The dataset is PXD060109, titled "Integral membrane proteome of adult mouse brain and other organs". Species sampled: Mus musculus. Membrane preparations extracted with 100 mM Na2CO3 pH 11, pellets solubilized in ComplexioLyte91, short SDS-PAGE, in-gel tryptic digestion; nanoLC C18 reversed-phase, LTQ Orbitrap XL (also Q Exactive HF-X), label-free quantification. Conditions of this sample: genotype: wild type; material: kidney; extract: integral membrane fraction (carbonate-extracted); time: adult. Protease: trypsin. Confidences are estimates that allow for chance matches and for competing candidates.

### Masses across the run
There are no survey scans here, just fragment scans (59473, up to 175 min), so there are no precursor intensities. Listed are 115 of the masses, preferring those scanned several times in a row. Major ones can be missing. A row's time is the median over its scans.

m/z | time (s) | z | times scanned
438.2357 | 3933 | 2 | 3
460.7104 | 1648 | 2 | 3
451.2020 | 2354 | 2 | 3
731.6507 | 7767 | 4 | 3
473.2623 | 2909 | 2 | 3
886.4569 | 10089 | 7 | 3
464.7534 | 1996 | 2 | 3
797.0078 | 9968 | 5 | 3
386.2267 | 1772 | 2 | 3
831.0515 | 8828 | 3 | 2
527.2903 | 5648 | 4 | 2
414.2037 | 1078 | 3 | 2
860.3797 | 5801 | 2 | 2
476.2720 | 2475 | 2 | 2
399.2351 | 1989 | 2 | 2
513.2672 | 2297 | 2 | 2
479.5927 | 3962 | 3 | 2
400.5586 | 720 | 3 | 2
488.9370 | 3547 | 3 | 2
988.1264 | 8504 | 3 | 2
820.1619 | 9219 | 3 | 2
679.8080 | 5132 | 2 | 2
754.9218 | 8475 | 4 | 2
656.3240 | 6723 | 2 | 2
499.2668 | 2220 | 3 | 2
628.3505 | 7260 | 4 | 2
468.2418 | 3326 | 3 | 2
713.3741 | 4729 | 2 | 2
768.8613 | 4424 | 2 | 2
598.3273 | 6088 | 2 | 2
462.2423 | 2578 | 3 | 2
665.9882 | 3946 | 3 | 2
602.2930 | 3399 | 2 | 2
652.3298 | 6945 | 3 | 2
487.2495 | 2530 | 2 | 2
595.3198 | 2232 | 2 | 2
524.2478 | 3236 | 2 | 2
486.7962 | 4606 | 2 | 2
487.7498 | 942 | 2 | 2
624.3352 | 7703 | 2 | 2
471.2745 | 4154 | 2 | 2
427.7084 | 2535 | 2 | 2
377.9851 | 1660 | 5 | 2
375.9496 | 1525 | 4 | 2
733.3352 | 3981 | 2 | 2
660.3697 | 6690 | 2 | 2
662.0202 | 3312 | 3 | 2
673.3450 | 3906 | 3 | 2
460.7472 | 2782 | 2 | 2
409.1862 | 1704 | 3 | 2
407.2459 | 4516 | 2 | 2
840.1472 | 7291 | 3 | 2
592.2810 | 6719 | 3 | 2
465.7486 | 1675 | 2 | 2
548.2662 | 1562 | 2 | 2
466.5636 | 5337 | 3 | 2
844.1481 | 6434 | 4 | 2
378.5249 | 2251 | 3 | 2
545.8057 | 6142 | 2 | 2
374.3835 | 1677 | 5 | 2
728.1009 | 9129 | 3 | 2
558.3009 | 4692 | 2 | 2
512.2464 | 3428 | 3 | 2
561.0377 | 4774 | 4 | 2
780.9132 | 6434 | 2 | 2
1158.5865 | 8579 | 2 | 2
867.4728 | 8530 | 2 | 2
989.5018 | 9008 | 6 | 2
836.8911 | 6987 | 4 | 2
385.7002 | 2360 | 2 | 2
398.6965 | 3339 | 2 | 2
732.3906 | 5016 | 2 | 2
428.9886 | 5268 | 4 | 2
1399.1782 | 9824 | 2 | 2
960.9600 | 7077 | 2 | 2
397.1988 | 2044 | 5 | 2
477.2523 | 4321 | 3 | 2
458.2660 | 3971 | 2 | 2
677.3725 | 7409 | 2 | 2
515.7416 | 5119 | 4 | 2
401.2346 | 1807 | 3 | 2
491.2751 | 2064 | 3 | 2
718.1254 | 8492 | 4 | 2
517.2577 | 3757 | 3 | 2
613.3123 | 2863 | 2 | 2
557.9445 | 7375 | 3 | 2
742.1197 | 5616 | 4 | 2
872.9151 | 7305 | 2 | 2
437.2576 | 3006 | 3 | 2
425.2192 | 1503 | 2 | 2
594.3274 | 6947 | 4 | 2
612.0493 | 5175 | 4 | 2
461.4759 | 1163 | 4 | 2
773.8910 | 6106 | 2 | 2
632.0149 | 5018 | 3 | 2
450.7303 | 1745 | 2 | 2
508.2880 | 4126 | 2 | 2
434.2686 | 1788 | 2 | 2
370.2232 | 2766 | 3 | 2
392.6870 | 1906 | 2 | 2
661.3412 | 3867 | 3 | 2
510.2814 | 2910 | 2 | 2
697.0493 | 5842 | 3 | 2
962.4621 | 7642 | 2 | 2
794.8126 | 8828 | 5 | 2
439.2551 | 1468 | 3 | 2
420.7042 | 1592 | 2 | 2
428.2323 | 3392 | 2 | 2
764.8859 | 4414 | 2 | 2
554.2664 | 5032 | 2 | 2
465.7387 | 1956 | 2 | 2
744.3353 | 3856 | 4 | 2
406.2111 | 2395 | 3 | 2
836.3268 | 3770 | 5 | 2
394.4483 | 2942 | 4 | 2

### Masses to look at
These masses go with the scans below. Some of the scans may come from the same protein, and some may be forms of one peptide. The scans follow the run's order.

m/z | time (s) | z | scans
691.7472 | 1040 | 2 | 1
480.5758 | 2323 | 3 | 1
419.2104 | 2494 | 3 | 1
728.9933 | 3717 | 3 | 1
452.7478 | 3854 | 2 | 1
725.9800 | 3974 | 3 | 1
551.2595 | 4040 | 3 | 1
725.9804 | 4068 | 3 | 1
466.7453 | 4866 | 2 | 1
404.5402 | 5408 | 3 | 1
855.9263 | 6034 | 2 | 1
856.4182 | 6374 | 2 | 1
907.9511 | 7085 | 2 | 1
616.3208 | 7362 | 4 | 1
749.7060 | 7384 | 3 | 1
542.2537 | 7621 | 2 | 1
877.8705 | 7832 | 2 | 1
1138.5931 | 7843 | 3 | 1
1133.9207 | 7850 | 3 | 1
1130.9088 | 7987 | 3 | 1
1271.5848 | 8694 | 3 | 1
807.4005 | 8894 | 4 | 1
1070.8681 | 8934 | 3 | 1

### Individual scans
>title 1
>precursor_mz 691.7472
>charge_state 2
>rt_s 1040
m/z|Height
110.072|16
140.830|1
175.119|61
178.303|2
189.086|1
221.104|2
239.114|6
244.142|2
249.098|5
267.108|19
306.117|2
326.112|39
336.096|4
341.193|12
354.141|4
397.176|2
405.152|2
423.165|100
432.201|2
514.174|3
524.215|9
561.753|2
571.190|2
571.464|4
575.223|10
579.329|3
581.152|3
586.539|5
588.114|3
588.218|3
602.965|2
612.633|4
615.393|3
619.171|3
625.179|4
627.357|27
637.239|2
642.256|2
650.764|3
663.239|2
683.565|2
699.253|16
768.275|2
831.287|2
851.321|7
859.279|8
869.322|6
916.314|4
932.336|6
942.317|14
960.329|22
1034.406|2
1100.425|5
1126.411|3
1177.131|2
Best hit: HESC[+57.0215]GQC[+57.0215]TPC[+47.9847]R 85%
Peak labels:
y1 +R 175.119
y2 +C[+47.9847] 326.112
y3 +P 423.165
y4 +T 524.215
y7 +GQC[+57.0215] 869.322
b2 +HE 267.108
b3 +S 354.141
b4 +C[+57.0215] 514.174
b5 +G 571.190
b6 +Q 699.253
b7 +C[+57.0215] 859.279
b8 +T 960.329
y3-H2O 405.152
b2-H2O 249.098
b8-H2O 942.317
a2 239.114
a7 831.287
a8 932.336
H immonium 110.072

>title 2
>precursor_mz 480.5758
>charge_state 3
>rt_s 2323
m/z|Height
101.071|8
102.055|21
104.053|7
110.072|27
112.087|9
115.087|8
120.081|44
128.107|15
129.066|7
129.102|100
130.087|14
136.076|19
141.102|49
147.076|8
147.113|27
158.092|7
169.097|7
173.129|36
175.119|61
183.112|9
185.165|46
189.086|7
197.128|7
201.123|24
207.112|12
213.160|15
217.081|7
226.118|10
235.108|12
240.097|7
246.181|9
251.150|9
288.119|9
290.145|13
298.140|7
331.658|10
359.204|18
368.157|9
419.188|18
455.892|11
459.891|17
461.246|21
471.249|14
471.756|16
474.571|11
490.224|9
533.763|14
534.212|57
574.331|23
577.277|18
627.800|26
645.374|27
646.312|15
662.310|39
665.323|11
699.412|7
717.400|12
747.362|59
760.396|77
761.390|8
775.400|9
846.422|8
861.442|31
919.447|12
Best hit: K[+57.0215]TSFGSLKDEDR 70% / [+57.0215]-KTSFGSLKDEDR 20%
The fragments leave the site open.
Peak labels under the best match:
y1 +R 175.119
y2 +D 290.145
y3 +E 419.188
y4 +D 534.212
y5 +K 662.310
y5^2+ 331.658
y6 +L 775.400
y8 +GS 919.447
y9^2+ +F 533.763
y10^2+ +S 577.277
y11^2+ +T 627.800
b6 665.323
y1-NH3 158.092
b7-H2O 760.396
precursor-H2O^3+ 474.571
E immonium 102.055
R-NH3 immonium 112.087
F immonium 120.081

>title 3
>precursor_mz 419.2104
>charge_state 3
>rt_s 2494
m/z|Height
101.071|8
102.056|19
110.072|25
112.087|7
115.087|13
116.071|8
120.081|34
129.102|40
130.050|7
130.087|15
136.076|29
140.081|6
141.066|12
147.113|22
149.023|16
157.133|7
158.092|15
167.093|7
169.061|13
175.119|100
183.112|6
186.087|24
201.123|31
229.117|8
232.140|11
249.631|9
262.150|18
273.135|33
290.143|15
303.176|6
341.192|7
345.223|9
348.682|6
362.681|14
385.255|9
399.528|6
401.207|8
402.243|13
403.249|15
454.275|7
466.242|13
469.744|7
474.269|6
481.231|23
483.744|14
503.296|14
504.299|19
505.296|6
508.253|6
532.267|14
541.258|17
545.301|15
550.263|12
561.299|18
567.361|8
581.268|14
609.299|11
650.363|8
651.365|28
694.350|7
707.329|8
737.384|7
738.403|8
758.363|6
Best hit: [+57.0215]-HFRPELEDR 35% / H[+57.0215]FRPELEDR 10%
The fragments leave the site open.
Peak labels under the best match:
y1 +R 175.119
y2 +D 290.143
y4 +LE 532.267
y6 +PE 758.363
b3^2+ +[+57.0215]-HFR 249.631
b5^2+ +PE 362.681
b7^2+ +LE 483.744
b8^2+ +D 541.258
y1-NH3 158.092
b3-NH3 481.231
b5-NH3 707.329
a1 167.093
E immonium 102.056
H immonium 110.072
R-NH3 immonium 112.087
F immonium 120.081

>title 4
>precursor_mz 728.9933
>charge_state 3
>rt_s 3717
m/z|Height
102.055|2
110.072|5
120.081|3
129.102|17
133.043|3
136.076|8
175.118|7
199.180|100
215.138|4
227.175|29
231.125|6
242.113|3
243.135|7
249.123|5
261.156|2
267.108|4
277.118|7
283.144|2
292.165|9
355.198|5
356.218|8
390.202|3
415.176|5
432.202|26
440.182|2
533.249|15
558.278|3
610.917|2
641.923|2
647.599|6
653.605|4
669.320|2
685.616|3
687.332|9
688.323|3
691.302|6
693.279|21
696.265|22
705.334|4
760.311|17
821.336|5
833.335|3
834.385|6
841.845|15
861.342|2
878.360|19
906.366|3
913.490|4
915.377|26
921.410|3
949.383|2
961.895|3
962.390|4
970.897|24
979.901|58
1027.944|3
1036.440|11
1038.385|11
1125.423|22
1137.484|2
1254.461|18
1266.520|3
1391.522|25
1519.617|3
Best hit: LIEFYKHESC[+57.0215]GQC[+57.0215]TPC[+57.0215]R 99%
Peak labels:
y1 +R 175.118
y3 +PC[+57.0215] 432.202
y4 +T 533.249
y5 +C[+57.0215] 693.279
y6 +Q 821.336
y7 +G 878.360
y8 +C[+57.0215] 1038.385
y9 +S 1125.423
y10 +E 1254.461
y11 +H 1391.522
y11^2+ 696.265
y12 +K 1519.617
y12^2+ 760.311
y13^2+ +Y 841.845
y14^2+ +F 915.377
y15^2+ +E 979.901
y15^3+ 653.605
y16^2+ +I 1036.440
b2 +LI 227.175
b3 +E 356.218
y3-NH3 415.176
y13-NH3^2+ 833.335
y14-H2O^2+ 906.366
y15-H2O^2+ 970.897
b7-H2O 913.490
a2 199.180
IE-CO internal 215.138
IE internal 243.135
EF-CO internal 249.123
HE internal 267.108
EF internal 277.118
YK internal 292.165
IEF internal 390.202
EFY internal 440.182
E immonium 102.055
H immonium 110.072
F immonium 120.081
C(cam) immonium 133.043
Y immonium 136.076

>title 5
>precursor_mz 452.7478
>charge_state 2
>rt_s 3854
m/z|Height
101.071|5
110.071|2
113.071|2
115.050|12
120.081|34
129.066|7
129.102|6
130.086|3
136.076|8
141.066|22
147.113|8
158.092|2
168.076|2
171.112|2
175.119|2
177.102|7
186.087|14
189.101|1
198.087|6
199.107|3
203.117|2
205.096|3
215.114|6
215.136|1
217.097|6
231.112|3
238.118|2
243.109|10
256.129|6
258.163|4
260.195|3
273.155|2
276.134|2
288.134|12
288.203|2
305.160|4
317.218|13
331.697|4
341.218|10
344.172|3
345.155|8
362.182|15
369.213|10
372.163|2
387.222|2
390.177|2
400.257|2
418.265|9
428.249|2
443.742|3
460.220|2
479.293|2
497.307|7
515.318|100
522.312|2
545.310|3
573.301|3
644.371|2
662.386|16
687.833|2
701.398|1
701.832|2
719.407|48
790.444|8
Best hit: GGAGFPTGLK 99%
Peak labels:
y1 +K 147.113
y2 +L 260.195
y3 +G 317.218
y4 +T 418.265
y5 +P 515.318
y5^2+ 258.163
y6 +F 662.386
y6^2+ 331.697
y7 +G 719.407
y8 +A 790.444
b2 +GG 115.050
b3 +A 186.087
b4 +G 243.109
b5 +F 390.177
y1-H2O 129.102
y1-NH3 130.086
y4-H2O 400.257
y5-H2O 497.307
y6-H2O 644.371
y7-H2O 701.398
b3-H2O 168.076
b5-H2O 372.163
a3 158.092
a4 215.114
a5 362.182
precursor-H2O^2+ 443.742
GA-CO internal 101.071
GA internal 129.066
GL internal 171.112
GF-CO internal 177.102
PT internal 199.107
GF internal 205.096
PTG-H2O internal 238.118
PTG internal 256.129
AGF internal 276.134
PTGL internal 369.213
F immonium 120.081

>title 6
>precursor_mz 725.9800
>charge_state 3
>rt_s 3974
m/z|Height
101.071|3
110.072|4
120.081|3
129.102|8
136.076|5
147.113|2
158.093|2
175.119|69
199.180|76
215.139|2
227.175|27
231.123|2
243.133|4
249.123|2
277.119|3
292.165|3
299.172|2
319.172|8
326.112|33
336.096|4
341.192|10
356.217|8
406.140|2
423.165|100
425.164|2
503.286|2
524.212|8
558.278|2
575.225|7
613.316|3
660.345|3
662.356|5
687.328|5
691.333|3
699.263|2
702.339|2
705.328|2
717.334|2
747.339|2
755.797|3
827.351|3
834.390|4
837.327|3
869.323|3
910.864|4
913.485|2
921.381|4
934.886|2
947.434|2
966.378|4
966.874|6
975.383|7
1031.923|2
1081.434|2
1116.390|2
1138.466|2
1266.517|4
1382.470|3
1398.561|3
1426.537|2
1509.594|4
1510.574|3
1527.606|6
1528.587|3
Relative to scan 4, the neutral mass is about 9.04 Da lighter. The peaks in common include scan 4's b2, b3 and y1. Shifted by that mass: scan 4's y3 to 423.165, y4 to 524.212, y7 to 869.323, y9 to 1116.390, y12 to 1510.574.
Best hit: LIEFYKHESC[+57.0215]GQC[+57.0215]TPC[+47.9847]R 90%
Peak labels:
y1 +R 175.119
y2 +C[+47.9847] 326.112
y3 +P 423.165
y4 +T 524.212
y7 +GQC[+57.0215] 869.323
y9 +SC[+57.0215] 1116.390
y12 +KHE 1510.574
y12^2+ 755.797
y13^2+ +Y 837.327
y14^2+ +F 910.864
y15^2+ +E 975.383
y16^2+ +I 1031.923
b2 +LI 227.175
b3 +E 356.217
b4 +F 503.286
y1-NH3 158.093
y3-NH3 406.140
y15-H2O^2+ 966.378
y15-NH3^2+ 966.874
b7-H2O 913.485
a2 199.180
IE-CO internal 215.139
IE internal 243.133
EF-CO internal 249.123
EF internal 277.119
YK internal 292.165
Q immonium 101.071
H immonium 110.072
F immonium 120.081
Y immonium 136.076

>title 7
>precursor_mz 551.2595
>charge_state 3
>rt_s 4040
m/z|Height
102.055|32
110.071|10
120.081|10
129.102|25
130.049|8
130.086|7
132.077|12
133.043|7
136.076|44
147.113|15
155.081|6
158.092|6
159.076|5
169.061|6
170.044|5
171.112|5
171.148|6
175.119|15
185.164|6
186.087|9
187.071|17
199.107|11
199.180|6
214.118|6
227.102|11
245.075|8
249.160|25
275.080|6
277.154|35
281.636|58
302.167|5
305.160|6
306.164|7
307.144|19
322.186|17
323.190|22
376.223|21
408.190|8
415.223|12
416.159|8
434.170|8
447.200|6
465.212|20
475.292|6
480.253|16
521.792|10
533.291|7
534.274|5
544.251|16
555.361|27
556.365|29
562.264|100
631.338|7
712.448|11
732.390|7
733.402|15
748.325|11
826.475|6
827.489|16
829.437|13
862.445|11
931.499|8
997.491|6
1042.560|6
Best hit: YLVVNADEGEPGTC[+57.0215]K 99%
Peak labels:
y1 +K 147.113
y2 +C[+57.0215] 307.144
y3 +T 408.190
y4 +G 465.212
y5 +P 562.264
y5^2+ 281.636
y7 +GE 748.325
b2 +YL 277.154
b3 +V 376.223
b4 +V 475.292
y1-H2O 129.102
y1-NH3 130.086
y4-H2O 447.200
y5-H2O 544.251
a2 249.160
PG internal 155.081
NA-CO internal 158.092
GT internal 159.076
NA internal 186.087
AD internal 187.071
EP-CO internal 199.107
VN internal 214.118
EP internal 227.102
DE internal 245.075
PGTC[+57.0215] internal 416.159
E immonium 102.055
C(cam) immonium 133.043
Y immonium 136.076

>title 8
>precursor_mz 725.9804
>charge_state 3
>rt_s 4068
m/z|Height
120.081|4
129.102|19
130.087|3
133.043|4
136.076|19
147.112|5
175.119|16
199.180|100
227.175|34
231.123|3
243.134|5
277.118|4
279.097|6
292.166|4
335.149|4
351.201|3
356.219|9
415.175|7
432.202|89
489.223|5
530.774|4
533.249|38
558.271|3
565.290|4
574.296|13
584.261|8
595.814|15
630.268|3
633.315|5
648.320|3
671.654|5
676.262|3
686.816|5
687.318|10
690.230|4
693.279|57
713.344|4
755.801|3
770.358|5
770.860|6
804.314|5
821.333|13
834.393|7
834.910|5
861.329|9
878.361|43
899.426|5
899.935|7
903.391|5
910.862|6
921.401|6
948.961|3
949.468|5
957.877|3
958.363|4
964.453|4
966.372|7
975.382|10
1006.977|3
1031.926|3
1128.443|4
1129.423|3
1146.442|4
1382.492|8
Same precursor as scan 6, but 2 min later. A modification may sit on another residue here, which would move the fragments between the two sites. Recurring here: scan 6's b2, b3, y1, y12^2+, y14^2+, y15^2+ and y16^2+.
Best hit: LIEFYKHESC[+47.9847]GQC[+57.0215]TPC[+57.0215]R 90%
Peak labels:
y1 +R 175.119
y2 +C[+57.0215] 335.149
y3 +P 432.202
y4 +T 533.249
y5 +C[+57.0215] 693.279
y6 +Q 821.333
y7 +G 878.361
y11 1382.492
y12^2+ +K 755.801
y14^2+ +FY 910.862
y15^2+ +E 975.382
y16^2+ +I 1031.926
b2 +LI 227.175
b3 +E 356.219
b8^2+ 530.774
b9^2+ +S 574.296
b15^2+ 921.401
y3-NH3 415.175
y5-NH3 676.262
y6-NH3 804.314
y7-NH3 861.329
y15-H2O^2+ 966.372
b9-H2O^2+ 565.290
a2 199.180
IE internal 243.134
EF internal 277.118
YK internal 292.166
YKHE internal 558.271
F immonium 120.081
C(cam) immonium 133.043
Y immonium 136.076

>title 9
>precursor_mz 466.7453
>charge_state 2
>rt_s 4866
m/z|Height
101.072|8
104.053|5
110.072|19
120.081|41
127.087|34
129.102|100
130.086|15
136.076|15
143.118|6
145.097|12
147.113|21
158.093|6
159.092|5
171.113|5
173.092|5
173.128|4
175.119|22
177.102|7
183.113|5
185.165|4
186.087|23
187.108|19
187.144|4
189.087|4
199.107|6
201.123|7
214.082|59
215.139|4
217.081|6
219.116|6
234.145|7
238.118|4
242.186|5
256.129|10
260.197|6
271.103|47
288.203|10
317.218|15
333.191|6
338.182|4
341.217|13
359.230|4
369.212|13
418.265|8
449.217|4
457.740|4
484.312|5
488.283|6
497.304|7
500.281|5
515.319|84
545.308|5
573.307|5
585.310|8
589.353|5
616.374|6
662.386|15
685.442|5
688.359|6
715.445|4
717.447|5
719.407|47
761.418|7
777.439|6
Compared with scan 5, the neutral mass is about 28.00 Da heavier. Recurring here: scan 5's y1, y2, y3, y4, y5, y6 and y7. Shifted by that mass: scan 5's b3 to 214.082, b4 to 271.103.
Best hit: [+27.9949]-GGAGFPTGLK 90%
Peak labels:
y1 +K 147.113
y2 +L 260.197
y3 +G 317.218
y4 +T 418.265
y5 +P 515.319
y6 +F 662.386
y7 +G 719.407
b3 +[+27.9949]-GGA 214.082
b4 +G 271.103
y1-H2O 129.102
y1-NH3 130.086
y2-H2O 242.186
y5-H2O 497.304
a3 186.087
precursor-H2O^2+ 457.740
GL-CO internal 143.118
GL internal 171.113
PT internal 199.107
PTG-H2O internal 238.118
PTG internal 256.129
PTGL internal 369.212
F immonium 120.081

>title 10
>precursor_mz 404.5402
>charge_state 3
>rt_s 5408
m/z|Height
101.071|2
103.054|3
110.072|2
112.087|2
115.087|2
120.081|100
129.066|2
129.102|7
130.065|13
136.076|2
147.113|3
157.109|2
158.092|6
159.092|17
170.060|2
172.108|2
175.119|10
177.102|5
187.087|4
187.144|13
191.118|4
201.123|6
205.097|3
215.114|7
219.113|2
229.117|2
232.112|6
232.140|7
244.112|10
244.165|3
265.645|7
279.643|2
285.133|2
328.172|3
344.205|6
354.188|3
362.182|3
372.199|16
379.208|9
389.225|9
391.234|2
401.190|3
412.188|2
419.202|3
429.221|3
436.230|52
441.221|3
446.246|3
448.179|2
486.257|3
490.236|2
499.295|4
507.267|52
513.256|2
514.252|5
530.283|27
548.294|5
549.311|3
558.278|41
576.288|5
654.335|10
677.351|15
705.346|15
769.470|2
Best hit: RGGTWFAGFGR 99%
Peak labels:
y1 +R 175.119
y2 +G 232.140
y3 +F 379.208
y4 +G 436.230
y5 +A 507.267
y6 +F 654.335
b4 372.199
b5 +W 558.278
b5^2+ 279.643
b6 +F 705.346
y1-H2O 157.109
y1-NH3 158.092
y2-NH3 215.114
y3-NH3 362.182
y4-NH3 419.202
y5-NH3 490.236
b4-H2O 354.188
a4 344.205
a5 530.283
a6 677.351
AG-CO internal 101.071
AG internal 129.066
GF-CO internal 177.102
FA-CO internal 191.118
GF internal 205.097
FA internal 219.113
R-NH3 immonium 112.087
F immonium 120.081
W immonium 159.092

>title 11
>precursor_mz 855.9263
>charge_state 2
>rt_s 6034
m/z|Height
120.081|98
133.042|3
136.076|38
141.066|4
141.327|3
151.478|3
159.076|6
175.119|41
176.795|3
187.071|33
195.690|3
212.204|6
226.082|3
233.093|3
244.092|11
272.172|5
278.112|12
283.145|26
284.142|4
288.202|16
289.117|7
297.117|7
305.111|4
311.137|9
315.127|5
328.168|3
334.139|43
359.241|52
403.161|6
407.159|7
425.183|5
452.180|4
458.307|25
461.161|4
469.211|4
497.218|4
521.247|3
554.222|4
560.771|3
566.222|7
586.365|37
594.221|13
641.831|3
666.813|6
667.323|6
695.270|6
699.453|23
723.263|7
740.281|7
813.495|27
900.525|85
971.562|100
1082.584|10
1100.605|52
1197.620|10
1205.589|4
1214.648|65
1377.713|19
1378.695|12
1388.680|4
Best hit: GEFYNEASNLQVAIR 99%
Peak labels:
y1 +R 175.119
y2 +I 288.202
y3 +A 359.241
y4 +V 458.307
y5 +Q 586.365
y6 +L 699.453
y7 +N 813.495
y8 +S 900.525
y9 +A 971.562
y10 +E 1100.605
y11 +N 1214.648
y12 +Y 1377.713
b2 +GE 187.071
b3 +F 334.139
b6 +YNE 740.281
y10-H2O 1082.584
y11-NH3 1197.620
b5-NH3 594.221
b6-NH3 723.263
a2 159.076
NE-H2O internal 226.082
NE internal 244.092
YN internal 278.112
FY-CO internal 283.145
NEA-H2O internal 297.117
FY internal 311.137
NEA internal 315.127
FYN internal 425.183
EFYN internal 554.222
F immonium 120.081
Y immonium 136.076

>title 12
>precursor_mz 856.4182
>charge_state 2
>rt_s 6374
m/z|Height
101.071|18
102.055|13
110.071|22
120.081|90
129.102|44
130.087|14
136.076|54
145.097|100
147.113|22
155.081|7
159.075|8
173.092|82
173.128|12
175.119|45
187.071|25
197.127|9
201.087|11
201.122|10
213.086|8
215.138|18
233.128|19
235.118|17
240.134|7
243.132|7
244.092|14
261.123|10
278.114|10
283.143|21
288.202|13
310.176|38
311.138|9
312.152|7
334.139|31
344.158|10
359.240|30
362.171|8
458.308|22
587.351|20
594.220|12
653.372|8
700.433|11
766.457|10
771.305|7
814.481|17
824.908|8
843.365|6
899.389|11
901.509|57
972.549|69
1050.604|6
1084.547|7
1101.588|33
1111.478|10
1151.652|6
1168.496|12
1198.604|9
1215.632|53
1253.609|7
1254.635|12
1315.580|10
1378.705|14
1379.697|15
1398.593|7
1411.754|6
Compared with scan 11, the neutral mass is about 0.98 Da heavier. Recurring here: that scan's b2, b3, y1, y2, y3 and y4. Shifted by that mass: scan 11's y5 to 587.351, y6 to 700.433, y7 to 814.481, y8 to 901.509, y9 to 972.549.
Best hit: GEFYNEASNLQ[+0.9840]VAIR 99%
Peak labels:
y1 +R 175.119
y2 +I 288.202
y3 +A 359.240
y4 +V 458.308
y5 +Q[+0.9840] 587.351
y6 +L 700.433
y7 +N 814.481
y8 +S 901.509
y9 +A 972.549
y10 +E 1101.588
y11 +N 1215.632
y12 +Y 1378.705
b2 +GE 187.071
b3 +F 334.139
y11-NH3 1198.604
b5-NH3 594.220
a2 159.075
EA-CO internal 173.092
EA internal 201.087
LQ[+0.9840]-CO internal 215.138
LQ[+0.9840] internal 243.132
NE internal 244.092
YN internal 278.114
FY-CO internal 283.143
FY internal 311.138
E immonium 102.055
F immonium 120.081
Y immonium 136.076
y12 M+1 1379.697

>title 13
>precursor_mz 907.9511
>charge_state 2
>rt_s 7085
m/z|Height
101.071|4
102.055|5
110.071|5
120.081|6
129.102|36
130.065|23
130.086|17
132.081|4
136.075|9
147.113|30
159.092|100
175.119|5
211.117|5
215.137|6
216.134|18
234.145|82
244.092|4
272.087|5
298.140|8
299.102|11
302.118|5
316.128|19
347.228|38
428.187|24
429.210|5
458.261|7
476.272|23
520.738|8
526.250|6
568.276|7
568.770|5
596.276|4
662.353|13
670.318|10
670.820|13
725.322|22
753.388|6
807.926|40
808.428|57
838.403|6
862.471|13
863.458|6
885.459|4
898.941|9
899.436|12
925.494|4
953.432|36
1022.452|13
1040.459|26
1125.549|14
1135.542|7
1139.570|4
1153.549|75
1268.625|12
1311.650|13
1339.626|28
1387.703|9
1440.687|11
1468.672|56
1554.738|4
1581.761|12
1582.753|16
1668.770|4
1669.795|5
Best hit: [+27.9949]-GDARPAEIDSLWEISK 60%
Peak labels:
y1 +K 147.113
y2 +S 234.145
y3 +I 347.228
y4 +E 476.272
y5 +W 662.353
y7 +SL 862.471
y12 1387.703
y14^2+ +AR 807.926
b3 +[+27.9949]-GDA 272.087
b4 +R 428.187
b6 +PA 596.276
b7 +E 725.322
b8 +I 838.403
b9 +D 953.432
b10 +S 1040.459
b10^2+ 520.738
b11 +L 1153.549
b12 +W 1339.626
b12^2+ 670.318
b13 +E 1468.672
b14 +I 1581.761
b15 +S 1668.770
y1-H2O 129.102
y1-NH3 130.086
y2-H2O 216.134
y4-H2O 458.261
b10-H2O 1022.452
b11-H2O 1135.542
b11-H2O^2+ 568.276
b11-NH3^2+ 568.770
a3 244.092
a11 1125.549
precursor-H2O^2+ 898.941
precursor-NH3^2+ 899.436
PAE internal 298.140
WE internal 316.128
LWE internal 429.210
PAEID internal 526.250
E immonium 102.055
W immonium 159.092
b12^2+ M+1 670.820
y14^2+ M+1 808.428
b14 M+1 1582.753

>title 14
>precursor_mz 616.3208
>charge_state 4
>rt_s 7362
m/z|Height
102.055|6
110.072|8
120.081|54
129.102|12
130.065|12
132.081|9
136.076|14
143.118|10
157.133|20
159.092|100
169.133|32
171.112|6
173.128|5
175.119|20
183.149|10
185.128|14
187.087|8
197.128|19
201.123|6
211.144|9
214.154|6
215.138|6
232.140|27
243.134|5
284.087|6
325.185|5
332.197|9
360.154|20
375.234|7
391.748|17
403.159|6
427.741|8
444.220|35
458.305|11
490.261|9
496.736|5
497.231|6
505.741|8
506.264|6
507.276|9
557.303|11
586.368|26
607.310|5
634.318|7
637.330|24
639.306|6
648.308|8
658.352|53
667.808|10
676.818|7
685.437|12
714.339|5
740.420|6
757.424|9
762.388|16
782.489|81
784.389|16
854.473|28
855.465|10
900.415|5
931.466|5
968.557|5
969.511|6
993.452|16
Best hit: QIEGHTIC[+57.0215]ALGDGAAWPVQGLIR 90%
Peak labels:
y1 +R 175.119
y4 +GLI 458.305
y5 +Q 586.368
y6 +V 685.437
y7 +P 782.489
y7^2+ 391.748
b9^2+ 505.741
b12^2+ +LGD 648.308
b13^2+ +G 676.818
b9-NH3 993.452
b9-H2O^2+ 496.736
b9-NH3^2+ 497.231
b12-H2O^2+ 639.306
b13-H2O^2+ 667.808
a2 214.154
PVQ internal 325.185
E immonium 102.055
H immonium 110.072
W immonium 159.092
Likely co-fragmented peptide: AIFASGSPFDPVTLPDGR/3 at m/z 616.32, with b2 185.128, y2 232.140, b3 332.197, y4 444.220, y5 557.303, b7 634.318, y6 658.352, y7 757.424, y8 854.473

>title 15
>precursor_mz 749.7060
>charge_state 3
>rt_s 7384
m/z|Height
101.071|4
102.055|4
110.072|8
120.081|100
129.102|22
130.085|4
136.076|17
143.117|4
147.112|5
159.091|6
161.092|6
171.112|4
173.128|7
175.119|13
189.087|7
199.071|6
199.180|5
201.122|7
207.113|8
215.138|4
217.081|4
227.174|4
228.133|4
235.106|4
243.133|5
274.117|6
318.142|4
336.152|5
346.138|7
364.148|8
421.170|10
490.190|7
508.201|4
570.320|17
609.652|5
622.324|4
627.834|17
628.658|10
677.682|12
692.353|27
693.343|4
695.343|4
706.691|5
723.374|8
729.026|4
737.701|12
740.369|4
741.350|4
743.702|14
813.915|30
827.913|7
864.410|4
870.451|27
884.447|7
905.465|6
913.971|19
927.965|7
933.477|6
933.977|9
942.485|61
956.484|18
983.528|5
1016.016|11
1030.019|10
Best hit: [+27.9949]-TSFGSLKDEDRIFTNLYGR 90%
Peak labels:
y1 +R 175.119
y5 622.324
y6 +T 723.374
y7 +F 870.451
y8 +I 983.528
y9^2+ +R 570.320
y10^2+ +D 627.834
y11^2+ +E 692.353
y13^2+ +KD 813.915
y15^2+ +SL 913.971
y16^2+ +G 942.485
y16^3+ 628.658
y17^2+ +F 1016.016
y17^3+ 677.682
y18^3+ +S 706.691
b2 +[+27.9949]-TS 217.081
b3 +F 364.148
b4 +G 421.170
b5 +S 508.201
b8 +LKD 864.410
y12-NH3^2+ 741.350
y15-NH3^2+ 905.465
y16-H2O^2+ 933.477
y16-NH3^2+ 933.977
b2-H2O 199.071
b3-H2O 346.138
b5-H2O 490.190
a1 102.055
a2 189.087
a3 336.152
precursor-H2O^3+ 743.702
SL-CO internal 173.128
SL internal 201.122
SF-CO internal 207.113
NL internal 228.133
SF internal 235.106
F immonium 120.081
Y immonium 136.076

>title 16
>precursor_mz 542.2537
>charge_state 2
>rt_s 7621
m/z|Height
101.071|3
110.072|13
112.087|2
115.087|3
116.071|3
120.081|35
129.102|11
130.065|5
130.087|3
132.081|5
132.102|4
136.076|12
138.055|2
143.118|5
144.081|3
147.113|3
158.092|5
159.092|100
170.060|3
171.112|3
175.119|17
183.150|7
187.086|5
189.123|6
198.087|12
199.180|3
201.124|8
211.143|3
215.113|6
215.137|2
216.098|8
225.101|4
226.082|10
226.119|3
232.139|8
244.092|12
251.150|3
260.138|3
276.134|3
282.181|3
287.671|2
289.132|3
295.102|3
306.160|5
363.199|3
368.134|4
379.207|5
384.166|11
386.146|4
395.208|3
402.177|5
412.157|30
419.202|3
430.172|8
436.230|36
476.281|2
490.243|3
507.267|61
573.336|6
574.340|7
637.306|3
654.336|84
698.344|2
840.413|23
Against scan 10, the neutral mass is about 128.11 Da lighter. Shared peaks include that scan's y1, y2, y3, y4, y5 and y6. Shifted by that mass: that scan's b4 to 244.092 (b3 here), b5 to 430.172 (b4 here).
Best hit: [+27.9949]-GGTWFAGFGR 85%
Peak labels:
y1 +R 175.119
y2 +G 232.139
y3 +F 379.207
y4 +G 436.230
y5 +A 507.267
y6 +F 654.336
y7 +W 840.413
b3 +[+27.9949]-GGT 244.092
b4 +W 430.172
y1-NH3 158.092
y2-NH3 215.113
y4-NH3 419.202
y5-NH3 490.243
y6-NH3 637.306
b3-H2O 226.082
b4-H2O 412.157
a3 216.098
a4 402.177
FAG internal 276.134
R-NH3 immonium 112.087
F immonium 120.081
W immonium 159.092

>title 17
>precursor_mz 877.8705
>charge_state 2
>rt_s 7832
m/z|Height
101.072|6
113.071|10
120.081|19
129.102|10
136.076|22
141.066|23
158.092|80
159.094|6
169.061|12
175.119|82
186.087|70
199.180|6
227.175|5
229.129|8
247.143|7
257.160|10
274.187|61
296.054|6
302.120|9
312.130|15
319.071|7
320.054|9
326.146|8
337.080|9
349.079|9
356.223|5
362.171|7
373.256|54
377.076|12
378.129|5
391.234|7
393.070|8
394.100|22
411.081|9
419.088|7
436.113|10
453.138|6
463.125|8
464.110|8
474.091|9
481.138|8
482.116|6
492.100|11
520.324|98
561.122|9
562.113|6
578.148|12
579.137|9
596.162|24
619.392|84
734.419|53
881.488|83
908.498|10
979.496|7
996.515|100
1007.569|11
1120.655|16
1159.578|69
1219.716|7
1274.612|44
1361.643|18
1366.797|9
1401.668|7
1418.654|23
Best hit: NAC[+47.9847]GSDYDFDVFVVR 90%
Peak labels:
y1 +R 175.119
y2 +V 274.187
y3 +V 373.256
y4 +F 520.324
y5 +V 619.392
y6 +D 734.419
y7 +F 881.488
y8 +D 996.515
y9 +Y 1159.578
y10 +D 1274.612
y11 +S 1361.643
y12 +G 1418.654
b2 +NA 186.087
b3 +C[+47.9847] 337.080
b4 +G 394.100
b5 +S 481.138
b6 +D 596.162
y2-NH3 257.160
y8-NH3 979.496
b2-NH3 169.061
b3-H2O 319.071
b3-NH3 320.054
b4-NH3 377.076
b5-H2O 463.125
b5-NH3 464.110
b6-H2O 578.148
b6-NH3 579.137
a2 158.092
a5 453.138
VF internal 247.143
C[+47.9847]GS internal 296.054
FDV internal 362.171
DFD internal 378.129
C[+47.9847]GSD internal 411.081
F immonium 120.081
Y immonium 136.076
a2 M+1 159.094

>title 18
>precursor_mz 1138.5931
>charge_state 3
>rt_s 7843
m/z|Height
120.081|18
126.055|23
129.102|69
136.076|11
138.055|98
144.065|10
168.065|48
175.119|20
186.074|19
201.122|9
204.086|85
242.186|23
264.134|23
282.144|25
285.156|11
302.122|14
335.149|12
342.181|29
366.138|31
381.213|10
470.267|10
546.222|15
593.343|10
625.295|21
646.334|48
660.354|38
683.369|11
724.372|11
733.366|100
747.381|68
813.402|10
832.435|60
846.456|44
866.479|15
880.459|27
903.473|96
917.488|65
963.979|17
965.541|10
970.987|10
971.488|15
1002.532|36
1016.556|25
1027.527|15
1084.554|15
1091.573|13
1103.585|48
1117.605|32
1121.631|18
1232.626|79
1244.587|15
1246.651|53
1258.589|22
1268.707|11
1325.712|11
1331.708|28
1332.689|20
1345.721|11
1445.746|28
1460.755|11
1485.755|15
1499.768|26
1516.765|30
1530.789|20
Best hit: no reliable match

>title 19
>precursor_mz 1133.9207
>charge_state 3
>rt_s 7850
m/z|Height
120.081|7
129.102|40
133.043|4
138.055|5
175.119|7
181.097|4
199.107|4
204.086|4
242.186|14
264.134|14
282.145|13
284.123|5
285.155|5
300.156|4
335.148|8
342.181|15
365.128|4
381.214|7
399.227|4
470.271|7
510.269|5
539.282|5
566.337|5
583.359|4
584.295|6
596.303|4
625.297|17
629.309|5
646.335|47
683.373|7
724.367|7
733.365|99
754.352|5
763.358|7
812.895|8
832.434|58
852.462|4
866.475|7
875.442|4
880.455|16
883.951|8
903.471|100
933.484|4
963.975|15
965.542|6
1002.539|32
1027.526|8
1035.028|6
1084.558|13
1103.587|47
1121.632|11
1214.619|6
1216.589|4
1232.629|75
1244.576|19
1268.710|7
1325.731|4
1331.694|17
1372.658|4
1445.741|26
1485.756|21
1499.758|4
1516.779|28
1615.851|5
Best hit: LKPPFPADVGVFGC[+57.0215]PTTVANVETVAVSPTIC[+57.0215]R 98%
Peak labels:
y1 +R 175.119
y2 +C[+57.0215] 335.148
y5 +PTI 646.335
y6 +S 733.365
y7 +V 832.434
y8 +A 903.471
y9 +V 1002.539
y10 +T 1103.587
y11 +E 1232.629
y12 +V 1331.694
y13 +N 1445.741
y14 +A 1516.779
y15 +V 1615.851
b2 +LK 242.186
b5 +PPF 583.359
b8 +PAD 866.475
b9 +V 965.542
b11 +GV 1121.632
b12 +F 1268.710
b13 +G 1325.731
b14 +C[+57.0215] 1485.756
b20^2+ 1035.028
b21^2+ +V 1084.558
y5-NH3 629.309
y11-H2O 1214.619
y14-NH3 1499.758
b5-NH3 566.337
b17-H2O^2+ 883.951
b18-H2O^2+ 933.484
PT-H2O internal 181.097
PT internal 199.107
PTT-H2O internal 282.145
PAD internal 284.123
VAN internal 285.155
PTT internal 300.156
PPF internal 342.181
FGC[+57.0215] internal 365.128
PTTV internal 399.227
PPFPA internal 510.269
PADVGV internal 539.282
PPFPAD internal 625.297
F immonium 120.081
C(cam) immonium 133.043

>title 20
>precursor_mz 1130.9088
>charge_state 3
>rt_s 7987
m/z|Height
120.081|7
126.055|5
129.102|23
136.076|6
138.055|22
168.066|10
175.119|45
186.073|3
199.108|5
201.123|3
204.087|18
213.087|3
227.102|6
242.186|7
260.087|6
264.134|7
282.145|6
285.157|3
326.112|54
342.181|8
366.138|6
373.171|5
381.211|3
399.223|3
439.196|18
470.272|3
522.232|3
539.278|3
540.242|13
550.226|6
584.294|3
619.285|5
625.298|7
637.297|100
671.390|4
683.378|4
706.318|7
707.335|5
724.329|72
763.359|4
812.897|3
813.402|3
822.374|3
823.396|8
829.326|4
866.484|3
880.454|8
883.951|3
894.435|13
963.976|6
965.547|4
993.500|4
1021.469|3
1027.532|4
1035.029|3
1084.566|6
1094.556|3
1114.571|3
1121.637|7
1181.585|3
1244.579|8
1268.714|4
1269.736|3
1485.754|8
Compared with scan 19, the neutral mass is about 9.04 Da lighter. Shared peaks include that scan's b8, b9, b11, b12, b14, b20^2+, b21^2+ and y1. Moved by the same mass: that scan's y2 to 326.112, y5 to 637.297, y6 to 724.329, y7 to 823.396, y8 to 894.435.
Best hit: LKPPFPADVGVFGC[+57.0215]PTTVANVETVAVSPTIC[+47.9847]R 90%
Peak labels:
y1 +R 175.119
y2 +C[+47.9847] 326.112
y3 +I 439.196
y4 +T 540.242
y5 +P 637.297
y6 +S 724.329
y7 +V 823.396
y8 +A 894.435
y9 +V 993.500
y10 +T 1094.556
b2 +LK 242.186
b8 866.484
b9 +V 965.547
b11 +GV 1121.637
b12 +F 1268.714
b14 +GC[+57.0215] 1485.754
b20^2+ 1035.029
b21^2+ +V 1084.566
y4-H2O 522.232
y5-H2O 619.285
y6-H2O 706.318
b17-H2O^2+ 883.951
PT internal 199.108
TV internal 201.123
VAN internal 285.157
PPF internal 342.181
PTTV internal 399.223
KPPF internal 470.272
PADVGV internal 539.278
PPFPAD internal 625.298
F immonium 120.081

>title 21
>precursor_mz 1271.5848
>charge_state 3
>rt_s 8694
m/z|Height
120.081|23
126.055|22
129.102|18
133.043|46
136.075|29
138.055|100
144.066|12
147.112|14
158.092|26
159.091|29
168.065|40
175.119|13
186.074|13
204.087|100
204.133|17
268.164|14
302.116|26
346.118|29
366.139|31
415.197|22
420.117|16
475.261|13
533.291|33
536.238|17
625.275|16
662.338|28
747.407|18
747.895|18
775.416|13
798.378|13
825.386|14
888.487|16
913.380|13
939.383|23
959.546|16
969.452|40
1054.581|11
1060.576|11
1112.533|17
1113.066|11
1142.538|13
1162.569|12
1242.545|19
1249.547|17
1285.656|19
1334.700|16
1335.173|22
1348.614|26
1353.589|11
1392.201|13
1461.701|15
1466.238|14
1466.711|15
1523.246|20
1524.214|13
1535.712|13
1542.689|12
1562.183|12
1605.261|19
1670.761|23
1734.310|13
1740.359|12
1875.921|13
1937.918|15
Best hit: NAC[+57.0215]GSDYDFDVFVVRGAGAYIC[+57.0215]GEETALIESIEGK 90%
Peak labels:
y1 +K 147.112
y2 +G 204.133
y5 +SIE 533.291
y6 +E 662.338
y7 +I 775.416
y8 +L 888.487
y9 +A 959.546
y10 +T 1060.576
y14 1535.712
y21^2+ 1112.533
y25^2+ 1334.700
y26^2+ +D 1392.201
y28^2+ +DF 1523.246
y32^2+ 1734.310
b3 +NAC[+57.0215] 346.118
y1-H2O 129.102
a2 158.092
C[+57.0215]GSD internal 420.117
F immonium 120.081
C(cam) immonium 133.043
Y immonium 136.075

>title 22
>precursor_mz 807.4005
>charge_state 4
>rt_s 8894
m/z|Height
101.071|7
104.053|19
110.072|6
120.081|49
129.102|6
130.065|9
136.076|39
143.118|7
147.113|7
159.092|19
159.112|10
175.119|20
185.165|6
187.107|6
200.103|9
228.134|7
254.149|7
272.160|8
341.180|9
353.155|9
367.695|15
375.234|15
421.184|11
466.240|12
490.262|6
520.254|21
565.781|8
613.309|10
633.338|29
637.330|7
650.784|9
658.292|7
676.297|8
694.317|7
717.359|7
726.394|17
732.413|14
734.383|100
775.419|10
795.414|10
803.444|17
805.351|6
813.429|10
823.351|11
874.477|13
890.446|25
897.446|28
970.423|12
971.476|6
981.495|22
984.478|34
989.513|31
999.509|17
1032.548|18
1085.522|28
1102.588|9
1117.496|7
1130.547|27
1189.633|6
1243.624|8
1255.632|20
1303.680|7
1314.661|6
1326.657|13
Best hit: SVC[+57.0215]ETVLM[+15.9949]DFDALVQAQTGLGTAAVIVMDR 90%
Peak labels:
y1 +R 175.119
y3 +MD 421.184
y4 +V 520.254
y5 +I 633.338
y6 +V 732.413
y7 +A 803.444
y8 +A 874.477
y10 +GT 1032.548
b2 +SV 187.107
b6 676.297
b6-H2O 658.292
a2 159.112
GLG internal 228.134
TGL-H2O internal 254.149
TGL internal 272.160
Q immonium 101.071
M immonium 104.053
F immonium 120.081

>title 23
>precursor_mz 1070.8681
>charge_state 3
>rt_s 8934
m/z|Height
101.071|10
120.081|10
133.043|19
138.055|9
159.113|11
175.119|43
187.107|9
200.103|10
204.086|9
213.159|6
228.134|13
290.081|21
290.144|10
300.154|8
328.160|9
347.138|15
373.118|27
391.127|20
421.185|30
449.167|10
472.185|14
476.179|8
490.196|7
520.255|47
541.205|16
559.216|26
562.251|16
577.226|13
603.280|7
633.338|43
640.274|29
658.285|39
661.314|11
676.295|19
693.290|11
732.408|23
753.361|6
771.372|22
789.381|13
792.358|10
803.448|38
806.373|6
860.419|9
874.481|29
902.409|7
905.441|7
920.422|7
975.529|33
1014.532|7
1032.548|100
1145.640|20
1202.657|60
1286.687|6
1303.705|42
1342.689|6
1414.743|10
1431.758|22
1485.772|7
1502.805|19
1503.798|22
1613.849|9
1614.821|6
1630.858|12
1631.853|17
Compared with scan 22, this peptide measures about 15.99 Da lighter. Shared peaks include that scan's y1, y3, y4, y5, y6, y7, y8 and y10.
Best hit: SVC[+57.0215]ETVLMDFDALVQAQTGLGTAAVIVMDR 99%
Peak labels:
y1 +R 175.119
y2 +D 290.144
y3 +M 421.185
y4 +V 520.255
y5 +I 633.338
y6 +V 732.408
y7 +A 803.448
y8 +A 874.481
y9 +T 975.529
y10 +G 1032.548
y11 +L 1145.640
y12 +G 1202.657
y13 +T 1303.705
y14 +Q 1431.758
y15 +A 1502.805
y16 +Q 1630.858
b2 +SV 187.107
b3 +C[+57.0215] 347.138
b4 +E 476.179
b5 +T 577.226
b6 +V 676.295
b7 +L 789.381
b8 +M 920.422
y10-H2O 1014.532
y13-NH3 1286.687
y14-NH3 1414.743
y15-NH3 1485.772
b5-H2O 559.216
b6-H2O 658.285
b7-H2O 771.372
b8-H2O 902.409
a2 159.113
QA internal 200.103
VL internal 213.159
VQ internal 228.134
C[+57.0215]E internal 290.081
DAL internal 300.154
QAQ internal 328.160
C[+57.0215]ET-H2O internal 373.118
C[+57.0215]ET internal 391.127
DFDA internal 449.167
VC[+57.0215]ET internal 490.196
Q immonium 101.071
F immonium 120.081
C(cam) immonium 133.043
y15 M+1 1503.798
y16 M+1 1631.853

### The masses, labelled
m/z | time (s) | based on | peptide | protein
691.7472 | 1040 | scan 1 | HESC[+57.0215]GQC[+57.0215]TPC[+47.9847]R | Ndufv1
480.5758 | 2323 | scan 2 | K[+57.0215]TSFGSLKDEDR (site uncertain) | Ndufv1
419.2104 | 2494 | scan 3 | [+57.0215]-HFRPELEDR (only a guess) | Ndufv1, if the peptide is right
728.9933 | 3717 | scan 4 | LIEFYKHESC[+57.0215]GQC[+57.0215]TPC[+57.0215]R | Ndufv1
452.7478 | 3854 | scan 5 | GGAGFPTGLK | Ndufv1
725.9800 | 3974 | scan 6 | LIEFYKHESC[+57.0215]GQC[+57.0215]TPC[+47.9847]R | Ndufv1
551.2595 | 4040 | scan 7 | YLVVNADEGEPGTC[+57.0215]K | Ndufv1
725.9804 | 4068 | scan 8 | LIEFYKHESC[+47.9847]GQC[+57.0215]TPC[+57.0215]R | Ndufv1
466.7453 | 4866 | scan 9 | [+27.9949]-GGAGFPTGLK | Ndufv1
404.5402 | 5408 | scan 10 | RGGTWFAGFGR | Ndufv1
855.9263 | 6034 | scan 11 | GEFYNEASNLQVAIR | Ndufv1
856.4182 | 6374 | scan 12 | GEFYNEASNLQ[+0.9840]VAIR | Ndufv1
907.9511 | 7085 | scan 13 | [+27.9949]-GDARPAEIDSLWEISK (uncertain) | Ndufv1, if the peptide is right
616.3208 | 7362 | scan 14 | QIEGHTIC[+57.0215]ALGDGAAWPVQGLIR | Ndufv1
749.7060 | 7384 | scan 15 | [+27.9949]-TSFGSLKDEDRIFTNLYGR | Ndufv1
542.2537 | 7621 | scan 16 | [+27.9949]-GGTWFAGFGR | Ndufv1
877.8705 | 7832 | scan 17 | NAC[+47.9847]GSDYDFDVFVVR | Ndufv1
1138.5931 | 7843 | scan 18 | unassigned | -
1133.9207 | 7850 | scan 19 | LKPPFPADVGVFGC[+57.0215]PTTVANVETVAVSPTIC[+57.0215]R | Ndufv1
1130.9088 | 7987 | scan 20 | LKPPFPADVGVFGC[+57.0215]PTTVANVETVAVSPTIC[+47.9847]R | Ndufv1
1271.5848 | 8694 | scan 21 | NAC[+57.0215]GSDYDFDVFVVRGAGAYIC[+57.0215]GEETALIESIEGK | Ndufv1
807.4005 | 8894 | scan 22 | SVC[+57.0215]ETVLM[+15.9949]DFDALVQAQTGLGTAAVIVMDR | Ndufv1
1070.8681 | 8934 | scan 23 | SVC[+57.0215]ETVLMDFDALVQAQTGLGTAAVIVMDR | Ndufv1

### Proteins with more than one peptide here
- Scans 1, 2, 4, 5, 6, 7, 8, 9, 10, 11, 12, 14, 15, 16, 17, 19, 20, 21, 22 and 23: 14 peptides of NADH dehydrogenase [ubiquinone] flavoprotein 1, mitochondrial (Ndufv1, Q91YT0). These scans cover residues 29-48, 89-98, 112-126, 160-174, 185-219, 225-267, 330-359, 370-386 and 418-440 of its 464 residues. Scans 3 and 13 may belong here too.